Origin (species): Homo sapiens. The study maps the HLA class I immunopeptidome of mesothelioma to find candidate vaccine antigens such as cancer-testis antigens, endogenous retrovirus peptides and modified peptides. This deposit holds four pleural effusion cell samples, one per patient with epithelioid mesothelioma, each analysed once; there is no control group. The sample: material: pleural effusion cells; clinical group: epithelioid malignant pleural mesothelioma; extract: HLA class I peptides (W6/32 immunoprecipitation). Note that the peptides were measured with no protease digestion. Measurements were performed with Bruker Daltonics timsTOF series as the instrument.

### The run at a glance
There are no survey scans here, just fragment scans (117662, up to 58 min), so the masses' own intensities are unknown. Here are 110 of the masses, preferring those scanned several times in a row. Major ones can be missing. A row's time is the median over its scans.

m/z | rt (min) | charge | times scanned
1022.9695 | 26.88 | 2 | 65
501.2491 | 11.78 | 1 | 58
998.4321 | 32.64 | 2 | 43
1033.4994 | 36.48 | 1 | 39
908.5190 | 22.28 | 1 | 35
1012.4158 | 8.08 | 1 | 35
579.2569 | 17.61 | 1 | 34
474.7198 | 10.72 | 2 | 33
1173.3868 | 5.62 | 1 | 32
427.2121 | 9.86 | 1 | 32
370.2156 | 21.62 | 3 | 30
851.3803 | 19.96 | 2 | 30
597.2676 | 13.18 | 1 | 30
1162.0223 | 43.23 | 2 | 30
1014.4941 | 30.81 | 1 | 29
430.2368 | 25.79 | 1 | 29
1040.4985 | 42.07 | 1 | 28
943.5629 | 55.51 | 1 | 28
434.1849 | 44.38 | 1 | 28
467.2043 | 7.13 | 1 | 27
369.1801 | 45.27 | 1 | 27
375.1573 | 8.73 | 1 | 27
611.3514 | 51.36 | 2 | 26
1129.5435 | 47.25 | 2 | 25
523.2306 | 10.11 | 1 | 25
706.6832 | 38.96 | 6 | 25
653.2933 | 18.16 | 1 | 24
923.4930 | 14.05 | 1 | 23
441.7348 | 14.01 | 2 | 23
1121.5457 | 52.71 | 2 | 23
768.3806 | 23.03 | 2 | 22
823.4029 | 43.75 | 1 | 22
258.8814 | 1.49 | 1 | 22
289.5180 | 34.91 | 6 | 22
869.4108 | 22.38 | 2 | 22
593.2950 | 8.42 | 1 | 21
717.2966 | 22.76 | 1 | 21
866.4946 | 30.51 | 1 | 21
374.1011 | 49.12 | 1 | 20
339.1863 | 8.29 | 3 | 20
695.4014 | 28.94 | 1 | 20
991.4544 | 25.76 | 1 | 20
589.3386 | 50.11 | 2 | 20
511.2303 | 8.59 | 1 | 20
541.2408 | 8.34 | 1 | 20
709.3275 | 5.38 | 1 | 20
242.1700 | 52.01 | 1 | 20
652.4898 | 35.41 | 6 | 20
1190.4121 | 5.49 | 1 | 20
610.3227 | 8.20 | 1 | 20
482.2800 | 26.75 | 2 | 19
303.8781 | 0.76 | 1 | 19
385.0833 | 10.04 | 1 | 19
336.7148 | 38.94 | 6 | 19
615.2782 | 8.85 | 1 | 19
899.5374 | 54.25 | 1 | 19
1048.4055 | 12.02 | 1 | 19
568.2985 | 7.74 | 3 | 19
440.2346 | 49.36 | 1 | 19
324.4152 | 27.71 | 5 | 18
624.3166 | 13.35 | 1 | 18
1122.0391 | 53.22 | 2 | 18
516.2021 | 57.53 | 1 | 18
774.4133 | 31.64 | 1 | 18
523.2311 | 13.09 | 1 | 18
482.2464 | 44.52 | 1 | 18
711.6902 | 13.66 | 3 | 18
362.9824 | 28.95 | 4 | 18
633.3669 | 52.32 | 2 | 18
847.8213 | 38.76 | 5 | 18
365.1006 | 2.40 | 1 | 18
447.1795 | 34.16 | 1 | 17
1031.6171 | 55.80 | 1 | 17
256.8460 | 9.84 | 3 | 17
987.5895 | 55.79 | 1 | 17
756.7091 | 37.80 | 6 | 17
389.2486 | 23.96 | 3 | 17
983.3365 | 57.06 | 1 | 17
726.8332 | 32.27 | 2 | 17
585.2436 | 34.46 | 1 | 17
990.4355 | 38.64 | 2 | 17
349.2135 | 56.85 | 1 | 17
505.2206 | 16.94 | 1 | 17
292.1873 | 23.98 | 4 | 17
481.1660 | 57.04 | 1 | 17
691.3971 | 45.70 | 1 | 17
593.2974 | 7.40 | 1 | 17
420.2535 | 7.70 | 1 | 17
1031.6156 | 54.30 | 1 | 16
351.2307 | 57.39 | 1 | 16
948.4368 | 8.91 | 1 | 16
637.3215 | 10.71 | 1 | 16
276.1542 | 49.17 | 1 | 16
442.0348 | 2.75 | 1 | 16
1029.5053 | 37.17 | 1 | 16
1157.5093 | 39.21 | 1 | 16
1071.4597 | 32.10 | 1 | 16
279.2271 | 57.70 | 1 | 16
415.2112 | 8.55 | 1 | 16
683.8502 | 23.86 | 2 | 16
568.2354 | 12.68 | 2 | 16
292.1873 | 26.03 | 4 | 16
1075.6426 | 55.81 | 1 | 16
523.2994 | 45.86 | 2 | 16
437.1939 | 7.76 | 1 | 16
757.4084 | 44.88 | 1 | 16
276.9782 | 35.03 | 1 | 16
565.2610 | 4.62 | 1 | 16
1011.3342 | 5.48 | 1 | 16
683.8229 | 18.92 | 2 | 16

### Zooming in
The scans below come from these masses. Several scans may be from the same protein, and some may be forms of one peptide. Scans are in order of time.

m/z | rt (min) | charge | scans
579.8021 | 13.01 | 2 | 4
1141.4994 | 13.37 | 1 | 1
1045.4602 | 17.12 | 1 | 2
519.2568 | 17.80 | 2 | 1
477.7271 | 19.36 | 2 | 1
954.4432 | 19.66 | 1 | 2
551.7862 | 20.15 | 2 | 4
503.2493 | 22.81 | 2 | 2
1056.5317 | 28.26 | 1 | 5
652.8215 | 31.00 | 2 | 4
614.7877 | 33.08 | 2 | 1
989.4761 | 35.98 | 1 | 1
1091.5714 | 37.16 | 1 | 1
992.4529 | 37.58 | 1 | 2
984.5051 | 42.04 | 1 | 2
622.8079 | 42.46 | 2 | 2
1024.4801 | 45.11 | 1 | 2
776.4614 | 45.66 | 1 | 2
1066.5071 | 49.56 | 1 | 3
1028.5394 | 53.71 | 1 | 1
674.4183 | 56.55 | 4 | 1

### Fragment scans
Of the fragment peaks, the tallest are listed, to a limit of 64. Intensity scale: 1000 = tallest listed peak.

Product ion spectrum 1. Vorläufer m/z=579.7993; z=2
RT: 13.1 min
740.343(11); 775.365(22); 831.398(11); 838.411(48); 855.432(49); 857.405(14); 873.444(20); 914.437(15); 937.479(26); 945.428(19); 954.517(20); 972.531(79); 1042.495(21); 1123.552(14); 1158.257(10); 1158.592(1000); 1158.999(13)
Match: VQREARDVW
Est. probability: 0.90
Close rivals: -
Protein: Vacuolar protein sorting-associated protein 18 homolog (VPS18, Q9P253)
Peaks accounted for:
y6: 775.37
b7-NH3: 838.41
b7: 855.43
y7-NH3: 914.44
b8-NH3: 937.48
b8: 954.52
y8-NH3: 1042.50
parent: 1158.59

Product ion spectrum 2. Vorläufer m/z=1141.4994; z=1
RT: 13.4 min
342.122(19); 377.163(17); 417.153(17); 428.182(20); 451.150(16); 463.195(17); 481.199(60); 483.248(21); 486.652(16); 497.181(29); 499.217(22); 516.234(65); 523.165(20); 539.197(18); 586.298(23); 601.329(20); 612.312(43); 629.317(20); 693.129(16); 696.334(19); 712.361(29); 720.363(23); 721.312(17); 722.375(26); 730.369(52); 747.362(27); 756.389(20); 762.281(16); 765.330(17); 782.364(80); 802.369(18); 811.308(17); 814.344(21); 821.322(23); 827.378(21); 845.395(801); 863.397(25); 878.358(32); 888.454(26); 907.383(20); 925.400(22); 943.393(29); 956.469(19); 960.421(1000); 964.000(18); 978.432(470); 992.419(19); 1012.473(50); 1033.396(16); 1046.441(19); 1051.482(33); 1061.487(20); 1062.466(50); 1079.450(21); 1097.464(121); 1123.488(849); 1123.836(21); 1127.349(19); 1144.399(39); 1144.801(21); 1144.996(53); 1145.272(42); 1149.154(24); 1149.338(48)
Match: ETERLTDDY
Est. probability: 0.99
Close rivals: -
Protein: Integrin alpha-3 (ITGA3, P26006)
Peaks accounted for:
b4-NH3: 499.22
b4: 516.23
a5: 601.33
b5: 629.32
b6-H2O: 712.36
b6: 730.37
y6-NH3: 765.33
y6: 782.36
b7-H2O: 827.38
b7: 845.40
b8-NH3: 943.39
b8: 960.42
parent-H2O: 1123.49

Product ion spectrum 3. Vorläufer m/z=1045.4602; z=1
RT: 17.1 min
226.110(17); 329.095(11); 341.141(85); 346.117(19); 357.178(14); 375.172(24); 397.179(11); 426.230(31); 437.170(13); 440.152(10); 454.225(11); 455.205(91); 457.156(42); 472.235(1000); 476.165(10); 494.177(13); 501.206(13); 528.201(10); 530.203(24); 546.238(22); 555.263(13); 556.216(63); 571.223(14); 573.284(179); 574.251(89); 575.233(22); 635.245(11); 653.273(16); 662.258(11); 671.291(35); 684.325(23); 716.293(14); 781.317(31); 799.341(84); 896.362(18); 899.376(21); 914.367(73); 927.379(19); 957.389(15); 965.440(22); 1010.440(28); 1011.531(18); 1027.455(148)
Match: VEDETPQDL
Est. probability: 0.99
Close rivals: -
Protein: NF-kappa-B inhibitor epsilon (NFKBIE, O00221)
Peaks accounted for:
internal PQD: 341.14
internal DET: 346.12
y3-H2O: 357.18
y4-H2O: 454.23
y4-NH3: 455.21
y4: 472.24
b5-H2O: 556.22
y5: 573.28
b6-H2O: 653.27
b6: 671.29
y6-H2O: 684.33
b7: 799.34
b8-H2O: 896.36
b8: 914.37
parent-H2O: 1027.46

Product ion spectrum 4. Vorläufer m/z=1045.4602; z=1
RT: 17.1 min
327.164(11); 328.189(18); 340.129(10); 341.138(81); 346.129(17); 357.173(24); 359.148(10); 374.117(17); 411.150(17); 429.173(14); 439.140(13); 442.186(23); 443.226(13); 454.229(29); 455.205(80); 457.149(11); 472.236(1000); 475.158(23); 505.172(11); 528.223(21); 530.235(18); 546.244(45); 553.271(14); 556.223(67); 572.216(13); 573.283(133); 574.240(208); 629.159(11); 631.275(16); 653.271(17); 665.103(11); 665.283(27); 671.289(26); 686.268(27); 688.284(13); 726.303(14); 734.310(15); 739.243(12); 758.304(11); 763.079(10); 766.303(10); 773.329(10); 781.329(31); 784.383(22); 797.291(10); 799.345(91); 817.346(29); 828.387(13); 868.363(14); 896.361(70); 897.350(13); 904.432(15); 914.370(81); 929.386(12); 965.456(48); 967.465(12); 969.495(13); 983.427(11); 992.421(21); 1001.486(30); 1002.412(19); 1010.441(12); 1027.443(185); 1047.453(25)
Same precursor as scan 3 and at about the same time. Recurring here: that scan's b6, b7, b8, y4 and y5.
Match: VEDETPQDL
Est. probability: 0.98
Close rivals: -
Protein: NF-kappa-B inhibitor epsilon (NFKBIE, O00221)
Peaks accounted for:
internal TPQ: 327.16
internal DET: 346.13
y3-H2O: 357.17
internal EDE: 374.12
internal TPQD: 442.19
y4-H2O: 454.23
y4-NH3: 455.21
y4: 472.24
internal EDET: 475.16
a5: 546.24
b5-H2O: 556.22
y5: 573.28
b5: 574.24
b6-H2O: 653.27
b6: 671.29
b7-H2O: 781.33
b7: 799.35
y7: 817.35
b8-H2O: 896.36
b8-NH3: 897.35
b8: 914.37
y8-NH3: 929.39
parent-H2O: 1027.44

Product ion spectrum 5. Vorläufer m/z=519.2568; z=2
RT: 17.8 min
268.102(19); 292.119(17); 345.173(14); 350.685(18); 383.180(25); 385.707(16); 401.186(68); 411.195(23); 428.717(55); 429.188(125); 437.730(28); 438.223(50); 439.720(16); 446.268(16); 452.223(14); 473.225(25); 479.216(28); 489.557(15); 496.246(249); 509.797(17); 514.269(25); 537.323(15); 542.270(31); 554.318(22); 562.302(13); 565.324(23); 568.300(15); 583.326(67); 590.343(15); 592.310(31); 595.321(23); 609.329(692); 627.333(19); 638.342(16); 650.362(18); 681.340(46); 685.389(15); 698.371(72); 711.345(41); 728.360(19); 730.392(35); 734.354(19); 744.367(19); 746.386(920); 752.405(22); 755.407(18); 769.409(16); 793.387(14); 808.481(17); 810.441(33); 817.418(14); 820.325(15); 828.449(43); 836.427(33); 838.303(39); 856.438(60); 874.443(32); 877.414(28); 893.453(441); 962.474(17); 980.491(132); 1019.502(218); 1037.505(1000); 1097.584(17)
Match: GSFHIRASY
Est. probability: 0.99
Close rivals: -
Protein: Vacuolar protein sorting-associated protein 16 homolog (VPS16, Q9H269)
Peaks accounted for:
b3: 292.12
a4: 401.19
b8++: 428.72
b4: 429.19
y7-H2O++: 438.22
y4-NH3: 479.22
y4: 496.25
a5: 514.27
b5: 542.27
internal FHIR: 554.32
y5-NH3: 592.31
y5: 609.33
b6-NH3: 681.34
b6: 698.37
y6-H2O: 728.36
y6: 746.39
b7: 769.41
a8: 828.45
b8: 856.44
y7: 893.45
y8-H2O: 962.47
y8: 980.49
parent: 1037.51

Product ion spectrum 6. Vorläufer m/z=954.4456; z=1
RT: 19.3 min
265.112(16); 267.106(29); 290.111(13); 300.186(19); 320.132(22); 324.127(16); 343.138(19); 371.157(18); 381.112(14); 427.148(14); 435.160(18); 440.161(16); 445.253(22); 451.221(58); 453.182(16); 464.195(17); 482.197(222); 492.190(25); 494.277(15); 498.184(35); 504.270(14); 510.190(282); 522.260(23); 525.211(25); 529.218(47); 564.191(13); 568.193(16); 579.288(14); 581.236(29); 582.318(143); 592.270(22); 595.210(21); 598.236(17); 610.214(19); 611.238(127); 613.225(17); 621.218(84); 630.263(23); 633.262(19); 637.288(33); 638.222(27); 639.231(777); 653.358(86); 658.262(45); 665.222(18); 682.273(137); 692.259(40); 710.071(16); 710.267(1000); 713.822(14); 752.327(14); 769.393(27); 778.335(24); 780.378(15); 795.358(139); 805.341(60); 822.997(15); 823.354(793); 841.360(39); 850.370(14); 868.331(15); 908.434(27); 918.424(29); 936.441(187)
Match: GEDAHEALL
Est. probability: 0.99
Close rivals: -
Protein: Integrin alpha-3 (ITGA3, P26006)
Peaks accounted for:
internal HE: 267.11
internal DAH: 324.13
internal HEAL: 451.22
a5: 482.20
b5: 510.19
y5: 582.32
a6: 611.24
b6-H2O: 621.22
b6: 639.23
y6: 653.36
a7: 682.27
b7-H2O: 692.26
b7: 710.27
a8: 795.36
b8-H2O: 805.34
b8: 823.35
parent-H2O: 936.44

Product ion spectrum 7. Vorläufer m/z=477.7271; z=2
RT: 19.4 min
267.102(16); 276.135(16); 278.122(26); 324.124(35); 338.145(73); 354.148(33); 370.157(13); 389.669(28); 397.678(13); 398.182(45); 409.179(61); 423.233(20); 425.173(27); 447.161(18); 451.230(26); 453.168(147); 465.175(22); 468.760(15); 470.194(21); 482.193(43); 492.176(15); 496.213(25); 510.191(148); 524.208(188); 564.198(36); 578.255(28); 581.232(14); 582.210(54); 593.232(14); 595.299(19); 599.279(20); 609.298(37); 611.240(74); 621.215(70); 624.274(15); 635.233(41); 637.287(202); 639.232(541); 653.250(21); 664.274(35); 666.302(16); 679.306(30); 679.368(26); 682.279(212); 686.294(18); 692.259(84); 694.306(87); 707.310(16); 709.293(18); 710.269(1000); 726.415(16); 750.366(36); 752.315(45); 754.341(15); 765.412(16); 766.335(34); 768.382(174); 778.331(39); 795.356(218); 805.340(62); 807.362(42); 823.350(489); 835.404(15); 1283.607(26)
The same neutral mass as scan 6, in a different charge state and at about the same time. Shared peaks include scan 6's b5, b6, b7 and b8.
Match: GEDAHEALL
Est. probability: 0.99
Close rivals: -
Protein: Integrin alpha-3 (ITGA3, P26006)
Peaks accounted for:
internal HE: 267.10
internal DAH: 324.12
internal AHE: 338.15
internal AHEA: 409.18
internal HEAL: 451.23
internal EDAH: 453.17
a5: 482.19
b5-H2O: 492.18
b5: 510.19
a6: 611.24
b6: 639.23
a7: 682.28
b7-H2O: 692.26
b7: 710.27
y7-H2O: 750.37
y7: 768.38
a8: 795.36
b8-H2O: 805.34
b8: 823.35

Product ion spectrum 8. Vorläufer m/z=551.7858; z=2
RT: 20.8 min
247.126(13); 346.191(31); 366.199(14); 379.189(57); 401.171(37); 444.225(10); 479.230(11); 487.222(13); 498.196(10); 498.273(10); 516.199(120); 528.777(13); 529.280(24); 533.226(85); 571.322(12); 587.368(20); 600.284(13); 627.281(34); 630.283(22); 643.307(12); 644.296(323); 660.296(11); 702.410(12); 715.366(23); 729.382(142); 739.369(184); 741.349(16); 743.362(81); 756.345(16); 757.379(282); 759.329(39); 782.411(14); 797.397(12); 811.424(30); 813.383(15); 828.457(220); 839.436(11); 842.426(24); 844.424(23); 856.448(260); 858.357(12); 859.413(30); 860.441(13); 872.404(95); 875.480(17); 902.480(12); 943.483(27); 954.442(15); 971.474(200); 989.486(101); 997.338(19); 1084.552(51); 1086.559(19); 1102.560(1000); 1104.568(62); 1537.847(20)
Match: REDDKIVDL
Est. probability: 0.98
Close rivals: -
Protein: General transcription and DNA repair factor IIH helicase/translocase subunit XPB (ERCC3, P19447)
Peaks accounted for:
y2: 247.13
y3: 346.19
b6++: 379.19
b3: 401.17
b4-H2O: 498.20
b4: 516.20
y5: 587.37
b5-NH3: 627.28
b5: 644.30
y6: 702.41
a6: 729.38
b6-H2O: 739.37
b6: 757.38
a7: 828.46
b7-NH3: 839.44
b7: 856.45
a8: 943.48
b8-NH3: 954.44
b8: 971.47
parent: 1102.56

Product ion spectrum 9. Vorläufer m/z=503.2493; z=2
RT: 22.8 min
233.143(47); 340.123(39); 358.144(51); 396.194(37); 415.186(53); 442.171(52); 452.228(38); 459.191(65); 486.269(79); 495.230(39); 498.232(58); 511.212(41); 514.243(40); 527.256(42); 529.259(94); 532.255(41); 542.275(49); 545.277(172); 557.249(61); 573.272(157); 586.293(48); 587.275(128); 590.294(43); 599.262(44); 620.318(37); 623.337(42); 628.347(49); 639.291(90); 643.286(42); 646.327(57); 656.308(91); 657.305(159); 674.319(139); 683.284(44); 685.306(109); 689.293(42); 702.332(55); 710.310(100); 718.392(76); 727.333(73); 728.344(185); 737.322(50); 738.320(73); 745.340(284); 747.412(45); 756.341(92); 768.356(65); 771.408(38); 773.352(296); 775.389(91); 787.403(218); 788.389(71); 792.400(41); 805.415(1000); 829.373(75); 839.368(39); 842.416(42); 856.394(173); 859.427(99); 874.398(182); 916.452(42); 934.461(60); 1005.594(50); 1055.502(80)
Match: AESKNGWTL
Est. probability: 0.99
Close rivals: -
Protein: Oxysterol-binding protein 1 (OSBP, P22059)
Peaks accounted for:
y2: 233.14
internal NGW: 358.14
internal NGWT: 459.19
y5-NH3: 573.27
b6: 587.28
y5: 590.29
y6: 718.39
b7-NH3: 756.34
b7: 773.35
y7-H2O: 787.40
y7-NH3: 788.39
y7: 805.42
b8-H2O: 856.39
b8: 874.40
y8-H2O: 916.45
y8: 934.46

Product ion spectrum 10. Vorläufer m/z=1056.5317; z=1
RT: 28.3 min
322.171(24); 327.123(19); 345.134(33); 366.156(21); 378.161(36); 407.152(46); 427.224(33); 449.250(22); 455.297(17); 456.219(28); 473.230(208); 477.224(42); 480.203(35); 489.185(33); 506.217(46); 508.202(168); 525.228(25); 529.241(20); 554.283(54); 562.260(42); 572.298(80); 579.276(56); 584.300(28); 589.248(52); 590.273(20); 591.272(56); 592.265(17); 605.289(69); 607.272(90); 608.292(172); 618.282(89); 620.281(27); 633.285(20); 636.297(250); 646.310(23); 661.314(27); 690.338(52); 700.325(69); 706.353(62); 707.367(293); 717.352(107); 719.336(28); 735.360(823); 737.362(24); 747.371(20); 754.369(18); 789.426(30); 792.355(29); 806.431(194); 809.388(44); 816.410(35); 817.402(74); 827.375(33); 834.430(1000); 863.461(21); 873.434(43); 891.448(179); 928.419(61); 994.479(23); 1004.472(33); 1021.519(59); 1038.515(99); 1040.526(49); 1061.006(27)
Match: KTQDYVVGF
Est. probability: 0.99
Close rivals: -
Protein: Thioredoxin domain-containing protein 9 (TXNDC9, O14530)
Peaks accounted for:
y3: 322.17
internal TQD-H2O: 327.12
internal TQD: 345.13
internal DYV: 378.16
internal QDY: 407.15
b4: 473.23
internal DYVV: 477.22
internal QDYV: 506.22
internal TQDY: 508.20
y5: 584.30
a5: 608.29
b5-H2O: 618.28
b5: 636.30
a6: 707.37
b6-H2O: 717.35
b6: 735.36
a7: 806.43
y7-H2O: 809.39
b7-H2O: 816.41
b7-NH3: 817.40
y7: 827.38
b7: 834.43
a8: 863.46
b8-H2O: 873.43
b8: 891.45
y8: 928.42
parent-H2O: 1038.52

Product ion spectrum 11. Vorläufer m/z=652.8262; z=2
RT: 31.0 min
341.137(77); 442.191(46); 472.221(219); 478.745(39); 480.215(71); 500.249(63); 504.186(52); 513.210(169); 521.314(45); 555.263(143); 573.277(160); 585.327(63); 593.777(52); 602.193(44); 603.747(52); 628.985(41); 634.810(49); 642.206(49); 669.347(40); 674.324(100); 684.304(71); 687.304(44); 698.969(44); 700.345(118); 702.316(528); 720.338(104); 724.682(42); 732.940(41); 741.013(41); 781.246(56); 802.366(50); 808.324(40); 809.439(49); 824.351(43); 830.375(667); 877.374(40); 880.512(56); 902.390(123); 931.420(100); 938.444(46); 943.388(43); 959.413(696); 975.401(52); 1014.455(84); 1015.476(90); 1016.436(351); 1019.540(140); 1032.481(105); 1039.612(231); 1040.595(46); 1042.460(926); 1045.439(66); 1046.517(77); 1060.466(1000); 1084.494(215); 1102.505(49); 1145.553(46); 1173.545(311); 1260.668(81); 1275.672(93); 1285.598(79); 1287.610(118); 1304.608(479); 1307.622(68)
Match: REWTEQETLL
Est. probability: 0.99
Close rivals: -
Protein: SWI/SNF complex subunit SMARCC1 (SMARCC1, Q92922) (or a close relative)
Peaks accounted for:
b3: 472.22
b7++: 480.22
b4-H2O: 555.26
b4: 573.28
y5-H2O: 585.33
a5: 674.32
b5-H2O: 684.30
b5: 702.32
b6: 830.38
a7: 931.42
b7: 959.41
a8: 1032.48
b8-H2O: 1042.46
b8: 1060.47
a9: 1145.55
b9: 1173.55

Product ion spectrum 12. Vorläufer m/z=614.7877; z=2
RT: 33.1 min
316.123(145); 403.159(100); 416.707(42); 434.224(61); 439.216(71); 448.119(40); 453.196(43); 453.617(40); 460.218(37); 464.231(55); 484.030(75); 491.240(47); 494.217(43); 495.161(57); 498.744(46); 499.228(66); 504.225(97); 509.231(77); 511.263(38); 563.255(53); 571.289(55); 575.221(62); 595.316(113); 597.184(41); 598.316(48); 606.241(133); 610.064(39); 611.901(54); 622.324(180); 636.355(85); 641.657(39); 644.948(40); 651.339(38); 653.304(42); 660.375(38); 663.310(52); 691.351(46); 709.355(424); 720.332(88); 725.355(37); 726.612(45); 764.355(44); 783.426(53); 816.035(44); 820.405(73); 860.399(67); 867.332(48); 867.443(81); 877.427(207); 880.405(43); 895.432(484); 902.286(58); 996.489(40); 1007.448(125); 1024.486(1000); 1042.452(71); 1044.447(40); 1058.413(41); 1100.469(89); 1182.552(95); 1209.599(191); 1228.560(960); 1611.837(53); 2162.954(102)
Match: KQDHLSWEW
Est. probability: 0.99
Close rivals: -
Protein: Rho GDP-dissociation inhibitor 2 (ARHGDIB, P52566)
Peaks accounted for:
y2-H2O: 316.12
internal SWE: 403.16
b7-H2O++: 439.22
b8-NH3++: 504.23
b5: 622.32
b6-H2O: 691.35
b6: 709.36
y5: 720.33
a7: 867.44
b7-H2O: 877.43
b7: 895.43
b8-NH3: 1007.45
y8: 1100.47
parent: 1228.56

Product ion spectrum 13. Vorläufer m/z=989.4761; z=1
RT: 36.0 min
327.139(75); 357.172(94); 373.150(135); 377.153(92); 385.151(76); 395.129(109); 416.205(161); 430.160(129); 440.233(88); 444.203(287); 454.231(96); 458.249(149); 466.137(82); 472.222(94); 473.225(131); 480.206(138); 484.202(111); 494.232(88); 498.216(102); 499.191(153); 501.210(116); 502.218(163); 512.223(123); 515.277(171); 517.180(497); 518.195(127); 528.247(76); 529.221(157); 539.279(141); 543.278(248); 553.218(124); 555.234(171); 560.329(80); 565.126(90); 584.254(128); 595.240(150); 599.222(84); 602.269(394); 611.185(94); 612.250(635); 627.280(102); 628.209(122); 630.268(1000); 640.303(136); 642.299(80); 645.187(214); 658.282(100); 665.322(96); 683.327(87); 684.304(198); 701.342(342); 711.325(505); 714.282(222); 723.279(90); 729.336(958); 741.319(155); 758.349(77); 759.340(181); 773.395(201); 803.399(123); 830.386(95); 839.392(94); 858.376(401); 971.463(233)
Match: GEAGDSLVEL
Est. probability: 0.99
Close rivals: -
Protein: Talin rod domain-containing protein 1 (TLNRD1, Q9H1K6)
Peaks accounted for:
b5: 430.16
b6-H2O: 499.19
b6: 517.18
y5: 560.33
a7: 602.27
b7-H2O: 612.25
b7: 630.27
a8: 701.34
b8-H2O: 711.33
b8: 729.34
y8: 803.40
a9: 830.39
b9: 858.38
parent-H2O: 971.46

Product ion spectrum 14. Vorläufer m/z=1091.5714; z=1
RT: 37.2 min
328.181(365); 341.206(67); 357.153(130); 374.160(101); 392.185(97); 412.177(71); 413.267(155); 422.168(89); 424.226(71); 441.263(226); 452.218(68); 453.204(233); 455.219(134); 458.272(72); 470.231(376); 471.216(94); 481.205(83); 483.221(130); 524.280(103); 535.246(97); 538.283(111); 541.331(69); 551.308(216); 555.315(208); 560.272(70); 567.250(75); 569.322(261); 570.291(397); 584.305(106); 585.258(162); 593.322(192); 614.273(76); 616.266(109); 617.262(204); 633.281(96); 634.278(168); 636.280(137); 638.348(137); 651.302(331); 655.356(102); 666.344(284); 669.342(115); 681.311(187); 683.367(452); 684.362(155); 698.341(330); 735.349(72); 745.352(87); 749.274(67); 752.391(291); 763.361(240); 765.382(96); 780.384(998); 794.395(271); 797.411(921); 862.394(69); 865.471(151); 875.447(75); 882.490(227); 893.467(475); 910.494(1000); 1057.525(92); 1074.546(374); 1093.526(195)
Match: VLDIQNNLY
Est. probability: 0.99
Close rivals: -
Protein: NF-kappa-B inhibitor epsilon (NFKBIE, O00221)
Peaks accounted for:
b3: 328.18
internal QNN: 357.15
a4: 413.27
b4: 441.26
internal IQNN: 470.23
internal DIQN: 471.22
a5: 541.33
b5-H2O: 551.31
b5: 569.32
y5-NH3: 634.28
y5: 651.30
b6-NH3: 666.34
b6: 683.37
b6 13C: 684.36
b7-NH3: 780.38
b7: 797.41
y7-NH3: 862.39
a8: 882.49
b8-NH3: 893.47
b8: 910.49
parent-NH3: 1074.55

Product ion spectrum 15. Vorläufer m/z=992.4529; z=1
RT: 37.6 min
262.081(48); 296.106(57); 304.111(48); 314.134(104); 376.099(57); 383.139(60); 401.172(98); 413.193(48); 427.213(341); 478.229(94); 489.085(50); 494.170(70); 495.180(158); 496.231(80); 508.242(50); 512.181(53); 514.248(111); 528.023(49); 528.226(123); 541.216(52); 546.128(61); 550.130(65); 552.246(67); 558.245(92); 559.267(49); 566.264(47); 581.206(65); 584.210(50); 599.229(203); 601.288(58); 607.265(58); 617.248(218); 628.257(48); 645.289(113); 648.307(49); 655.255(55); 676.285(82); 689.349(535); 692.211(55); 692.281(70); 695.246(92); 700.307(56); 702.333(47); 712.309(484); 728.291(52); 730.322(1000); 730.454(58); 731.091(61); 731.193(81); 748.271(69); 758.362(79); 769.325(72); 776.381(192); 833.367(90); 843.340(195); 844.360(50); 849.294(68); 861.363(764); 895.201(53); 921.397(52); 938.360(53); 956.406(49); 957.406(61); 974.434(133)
Match: SESPSELML
Est. probability: 0.90
Close rivals: TDSPDTLIM [0.05]
Protein: E1A-binding protein p400 (EP400, Q96L91)
Peaks accounted for (top candidate):
b3: 304.11
internal ESP: 314.13
b4: 401.17
internal PSEL: 427.21
b6-H2O: 599.23
b6: 617.25
y6: 689.35
a7: 702.33
b7-H2O: 712.31
b7: 730.32
y7-H2O: 758.36
y7: 776.38
a8: 833.37
b8-H2O: 843.34
b8: 861.36
parent-H2O: 974.43

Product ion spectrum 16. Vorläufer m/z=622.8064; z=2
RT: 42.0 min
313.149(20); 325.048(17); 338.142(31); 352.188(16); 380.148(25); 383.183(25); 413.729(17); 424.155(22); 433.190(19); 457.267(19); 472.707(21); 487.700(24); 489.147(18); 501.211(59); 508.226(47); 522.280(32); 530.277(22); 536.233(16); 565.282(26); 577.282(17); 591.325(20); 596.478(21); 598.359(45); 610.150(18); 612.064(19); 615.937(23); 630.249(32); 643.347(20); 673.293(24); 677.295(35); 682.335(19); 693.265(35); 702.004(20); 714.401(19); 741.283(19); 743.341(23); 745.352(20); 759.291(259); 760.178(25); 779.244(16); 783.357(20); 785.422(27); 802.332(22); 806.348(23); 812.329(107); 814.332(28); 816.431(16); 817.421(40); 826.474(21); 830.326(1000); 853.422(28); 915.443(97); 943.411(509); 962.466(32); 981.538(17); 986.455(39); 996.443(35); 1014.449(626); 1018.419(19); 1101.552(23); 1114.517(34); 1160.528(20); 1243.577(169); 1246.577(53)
Match: HEAYEEALAVL
Est. probability: 0.99
Close rivals: -
Protein: Vacuolar protein sorting-associated protein 18 homolog (VPS18, Q9P253)
Peaks accounted for:
b3: 338.14
b6++: 380.15
b4: 501.21
b5: 630.25
b6-H2O: 741.28
b6: 759.29
a7: 802.33
b7: 830.33
b8: 943.41
a9: 986.46
b9-H2O: 996.44
b9: 1014.45

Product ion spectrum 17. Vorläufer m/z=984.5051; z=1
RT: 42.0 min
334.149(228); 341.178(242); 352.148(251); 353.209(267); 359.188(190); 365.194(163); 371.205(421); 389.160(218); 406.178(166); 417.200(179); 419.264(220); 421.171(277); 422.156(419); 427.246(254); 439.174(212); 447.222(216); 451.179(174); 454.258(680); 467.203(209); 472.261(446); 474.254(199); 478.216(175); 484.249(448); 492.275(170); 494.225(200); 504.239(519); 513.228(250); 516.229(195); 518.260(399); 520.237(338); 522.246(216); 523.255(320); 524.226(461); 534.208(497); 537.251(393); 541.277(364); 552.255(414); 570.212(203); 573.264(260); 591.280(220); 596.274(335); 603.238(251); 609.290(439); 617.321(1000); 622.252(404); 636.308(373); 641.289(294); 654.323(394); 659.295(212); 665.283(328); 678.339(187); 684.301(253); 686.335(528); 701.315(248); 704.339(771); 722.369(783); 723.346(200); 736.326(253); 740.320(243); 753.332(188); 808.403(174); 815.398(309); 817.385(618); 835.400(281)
Match: VAISTYSML
Est. probability: 0.90
Close rivals: -
Protein: General transcription and DNA repair factor IIH helicase/translocase subunit XPB (ERCC3, P19447)
Peaks accounted for:
internal STY: 352.15
b4-H2O: 353.21
b5-H2O: 454.26
b5: 472.26
y4: 513.23
y5-H2O: 596.27
b6-H2O: 617.32
y6: 701.32
b7-H2O: 704.34
b7: 722.37
b8-H2O: 835.40

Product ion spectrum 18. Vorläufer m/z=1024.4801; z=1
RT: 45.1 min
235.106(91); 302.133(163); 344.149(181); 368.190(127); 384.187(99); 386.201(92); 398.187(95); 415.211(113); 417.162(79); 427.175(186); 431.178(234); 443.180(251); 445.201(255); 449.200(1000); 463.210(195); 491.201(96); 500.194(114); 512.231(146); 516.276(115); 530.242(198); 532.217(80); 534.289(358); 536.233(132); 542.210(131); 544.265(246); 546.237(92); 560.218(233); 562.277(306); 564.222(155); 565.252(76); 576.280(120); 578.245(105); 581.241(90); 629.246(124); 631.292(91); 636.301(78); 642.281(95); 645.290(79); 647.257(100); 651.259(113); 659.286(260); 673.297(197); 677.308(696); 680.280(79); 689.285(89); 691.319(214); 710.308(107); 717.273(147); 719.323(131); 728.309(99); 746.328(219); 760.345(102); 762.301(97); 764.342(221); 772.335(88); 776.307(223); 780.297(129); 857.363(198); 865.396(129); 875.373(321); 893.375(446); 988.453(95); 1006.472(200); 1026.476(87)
Match: FSVDIDSEL
Est. probability: 0.99
Close rivals: -
Protein: Integrin alpha-3 (ITGA3, P26006)
Peaks accounted for:
b2: 235.11
internal SVD: 302.13
internal SVDI: 415.21
b4-H2O: 431.18
y4-H2O: 445.20
b4: 449.20
y4: 463.21
a5: 534.29
b5-H2O: 544.27
b5: 562.28
y5: 576.28
b6-H2O: 659.29
y6-H2O: 673.30
b6: 677.31
y6: 691.32
b7-H2O: 746.33
b7: 764.34
a8: 865.40
b8-H2O: 875.37
b8: 893.38
parent-H2O: 1006.47

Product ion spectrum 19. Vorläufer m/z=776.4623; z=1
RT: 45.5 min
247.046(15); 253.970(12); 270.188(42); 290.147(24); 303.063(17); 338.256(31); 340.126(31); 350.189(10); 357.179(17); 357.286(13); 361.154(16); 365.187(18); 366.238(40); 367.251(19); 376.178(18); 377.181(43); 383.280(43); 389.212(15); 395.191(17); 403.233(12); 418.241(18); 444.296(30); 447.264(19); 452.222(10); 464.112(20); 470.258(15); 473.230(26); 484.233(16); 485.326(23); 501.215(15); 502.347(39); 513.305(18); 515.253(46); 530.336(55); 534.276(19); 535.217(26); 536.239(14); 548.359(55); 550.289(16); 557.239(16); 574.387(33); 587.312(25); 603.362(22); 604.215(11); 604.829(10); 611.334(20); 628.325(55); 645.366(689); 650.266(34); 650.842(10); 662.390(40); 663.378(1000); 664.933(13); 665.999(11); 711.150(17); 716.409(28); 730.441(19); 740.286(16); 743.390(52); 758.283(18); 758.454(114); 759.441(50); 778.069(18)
Match: IAAKFGGL
Est. probability: 0.60
Close rivals: -
Protein: Alkyldihydroxyacetonephosphate synthase, peroxisomal (AGPS, O00116), if the peptide is right
Peaks accounted for:
b4-H2O: 366.24
internal AAKF: 418.24
b5-H2O: 513.31
b7-NH3: 628.33
b7: 645.37
y7: 663.38
parent-H2O: 758.45
parent-NH3: 759.44

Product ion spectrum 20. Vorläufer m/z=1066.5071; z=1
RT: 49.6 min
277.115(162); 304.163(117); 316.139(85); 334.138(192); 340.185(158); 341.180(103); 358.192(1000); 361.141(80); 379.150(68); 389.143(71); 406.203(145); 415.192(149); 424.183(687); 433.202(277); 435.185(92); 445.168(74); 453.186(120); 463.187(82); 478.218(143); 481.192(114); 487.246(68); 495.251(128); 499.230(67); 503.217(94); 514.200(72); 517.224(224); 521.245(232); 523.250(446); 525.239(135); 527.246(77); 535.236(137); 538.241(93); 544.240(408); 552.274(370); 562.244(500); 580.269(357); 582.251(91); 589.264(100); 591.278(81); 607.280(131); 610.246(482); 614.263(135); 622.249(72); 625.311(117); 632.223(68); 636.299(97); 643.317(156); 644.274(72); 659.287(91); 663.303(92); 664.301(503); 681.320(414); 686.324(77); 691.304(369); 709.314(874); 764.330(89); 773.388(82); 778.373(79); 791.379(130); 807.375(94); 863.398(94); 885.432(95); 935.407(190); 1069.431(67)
Match: FEFVGEPEL
Est. probability: 0.99
Close rivals: -
Protein: Oxidized purine nucleoside triphosphate hydrolase (NUDT1, P36639)
Peaks accounted for:
b2: 277.12
internal FVG: 304.16
y3-H2O: 340.19
y3: 358.19
b3: 424.18
internal EFVG: 433.20
a4: 495.25
b4: 523.25
a5: 552.27
b5: 580.27
y6-H2O: 625.31
y6: 643.32
a6: 681.32
b6-H2O: 691.30
b6: 709.31
b8: 935.41

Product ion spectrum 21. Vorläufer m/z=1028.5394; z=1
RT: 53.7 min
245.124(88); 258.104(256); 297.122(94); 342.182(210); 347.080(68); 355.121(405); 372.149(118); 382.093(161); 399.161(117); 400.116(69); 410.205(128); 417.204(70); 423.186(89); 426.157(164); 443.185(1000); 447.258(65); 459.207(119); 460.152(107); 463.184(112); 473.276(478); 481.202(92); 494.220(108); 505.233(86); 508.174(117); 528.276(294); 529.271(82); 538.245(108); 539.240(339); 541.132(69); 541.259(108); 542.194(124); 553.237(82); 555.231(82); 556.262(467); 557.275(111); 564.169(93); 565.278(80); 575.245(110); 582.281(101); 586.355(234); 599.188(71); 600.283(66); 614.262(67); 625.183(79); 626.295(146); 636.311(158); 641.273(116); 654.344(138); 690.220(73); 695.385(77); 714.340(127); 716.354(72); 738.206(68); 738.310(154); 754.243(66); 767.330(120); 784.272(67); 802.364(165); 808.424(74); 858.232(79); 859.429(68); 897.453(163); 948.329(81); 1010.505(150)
Match: QENALPLML
Est. probability: 0.99
Close rivals: -
Protein: ATP-dependent RNA helicase DDX19B (DDX19B, Q9UMR2)
Peaks accounted for:
b2: 258.10
internal PLM: 342.18
b3: 372.15
b4-NH3: 426.16
b4: 443.19
y4: 473.28
a5: 528.28
a5 13C: 529.27
b5-H2O: 538.25
b5-NH3: 539.24
b5: 556.26
b5 13C: 557.28
y5: 586.36
b6-NH3: 636.31
b8: 897.45
parent-H2O: 1010.51

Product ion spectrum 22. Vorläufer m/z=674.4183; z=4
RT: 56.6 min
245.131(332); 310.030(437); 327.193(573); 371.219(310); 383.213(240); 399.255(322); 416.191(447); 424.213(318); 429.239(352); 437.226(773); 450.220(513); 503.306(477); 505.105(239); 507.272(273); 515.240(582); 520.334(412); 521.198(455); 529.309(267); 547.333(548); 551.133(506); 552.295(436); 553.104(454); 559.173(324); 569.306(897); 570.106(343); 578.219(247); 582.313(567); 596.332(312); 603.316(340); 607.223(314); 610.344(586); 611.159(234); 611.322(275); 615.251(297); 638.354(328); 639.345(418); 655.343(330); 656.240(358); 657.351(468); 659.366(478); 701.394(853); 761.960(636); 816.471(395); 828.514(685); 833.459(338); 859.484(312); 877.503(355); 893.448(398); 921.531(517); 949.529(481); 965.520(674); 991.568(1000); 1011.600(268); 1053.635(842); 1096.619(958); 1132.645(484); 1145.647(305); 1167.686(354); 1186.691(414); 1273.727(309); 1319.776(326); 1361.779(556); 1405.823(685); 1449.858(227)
Match: none found

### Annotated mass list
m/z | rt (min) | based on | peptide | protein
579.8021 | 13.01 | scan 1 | VQREARDVW | VPS18
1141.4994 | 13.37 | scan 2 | ETERLTDDY | ITGA3
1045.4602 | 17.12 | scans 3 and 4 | VEDETPQDL | NFKBIE
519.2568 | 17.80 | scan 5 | GSFHIRASY | VPS16
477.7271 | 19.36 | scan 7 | GEDAHEALL | ITGA3
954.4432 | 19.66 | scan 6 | GEDAHEALL | ITGA3
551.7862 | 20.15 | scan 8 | REDDKIVDL | ERCC3
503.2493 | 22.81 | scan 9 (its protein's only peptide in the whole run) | AESKNGWTL | OSBP (rests on one peptide)
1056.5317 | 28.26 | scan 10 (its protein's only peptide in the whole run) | KTQDYVVGF | TXNDC9 (rests on one peptide)
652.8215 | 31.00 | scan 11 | REWTEQETLL | SMARCC1 (or a close relative)
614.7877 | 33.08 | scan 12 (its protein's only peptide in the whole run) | KQDHLSWEW | ARHGDIB (rests on one peptide)
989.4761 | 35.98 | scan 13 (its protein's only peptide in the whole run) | GEAGDSLVEL | TLNRD1 (rests on one peptide)
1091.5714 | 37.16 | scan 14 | VLDIQNNLY | NFKBIE
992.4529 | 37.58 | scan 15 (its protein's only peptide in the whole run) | SESPSELML | EP400 (rests on one peptide)
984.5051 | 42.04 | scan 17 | VAISTYSML | ERCC3
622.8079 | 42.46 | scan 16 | HEAYEEALAVL | VPS18
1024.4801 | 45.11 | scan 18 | FSVDIDSEL | ITGA3
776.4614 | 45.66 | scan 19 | IAAKFGGL (uncertain) | AGPS, if the peptide is right
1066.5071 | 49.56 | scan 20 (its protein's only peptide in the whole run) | FEFVGEPEL | NUDT1 (rests on one peptide)
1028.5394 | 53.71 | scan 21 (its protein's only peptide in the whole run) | QENALPLML | DDX19B (rests on one peptide)
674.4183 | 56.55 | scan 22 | unknown | -

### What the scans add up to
- Scans 1 and 16: 2 peptides of Vacuolar protein sorting-associated protein 18 homolog (VPS18, Q9P253). These scans cover residues 391-399 and 576-586 of its 973 residues.
- Scans 2, 6, 7 and 18: 3 peptides of Integrin alpha-3 (ITGA3, P26006). These scans cover residues 667-675, 974-982 and 1043-1051 of its 1051 residues.
- Scans 3, 4 and 14: 2 peptides of NF-kappa-B inhibitor epsilon (NFKBIE, O00221). These scans cover residues 286-294 and 468-476 of its 500 residues.
- Scans 8 and 17: 2 peptides of General transcription and DNA repair factor IIH helicase/translocase subunit XPB (ERCC3, P19447). These scans cover residues 405-413 and 472-480 of its 782 residues.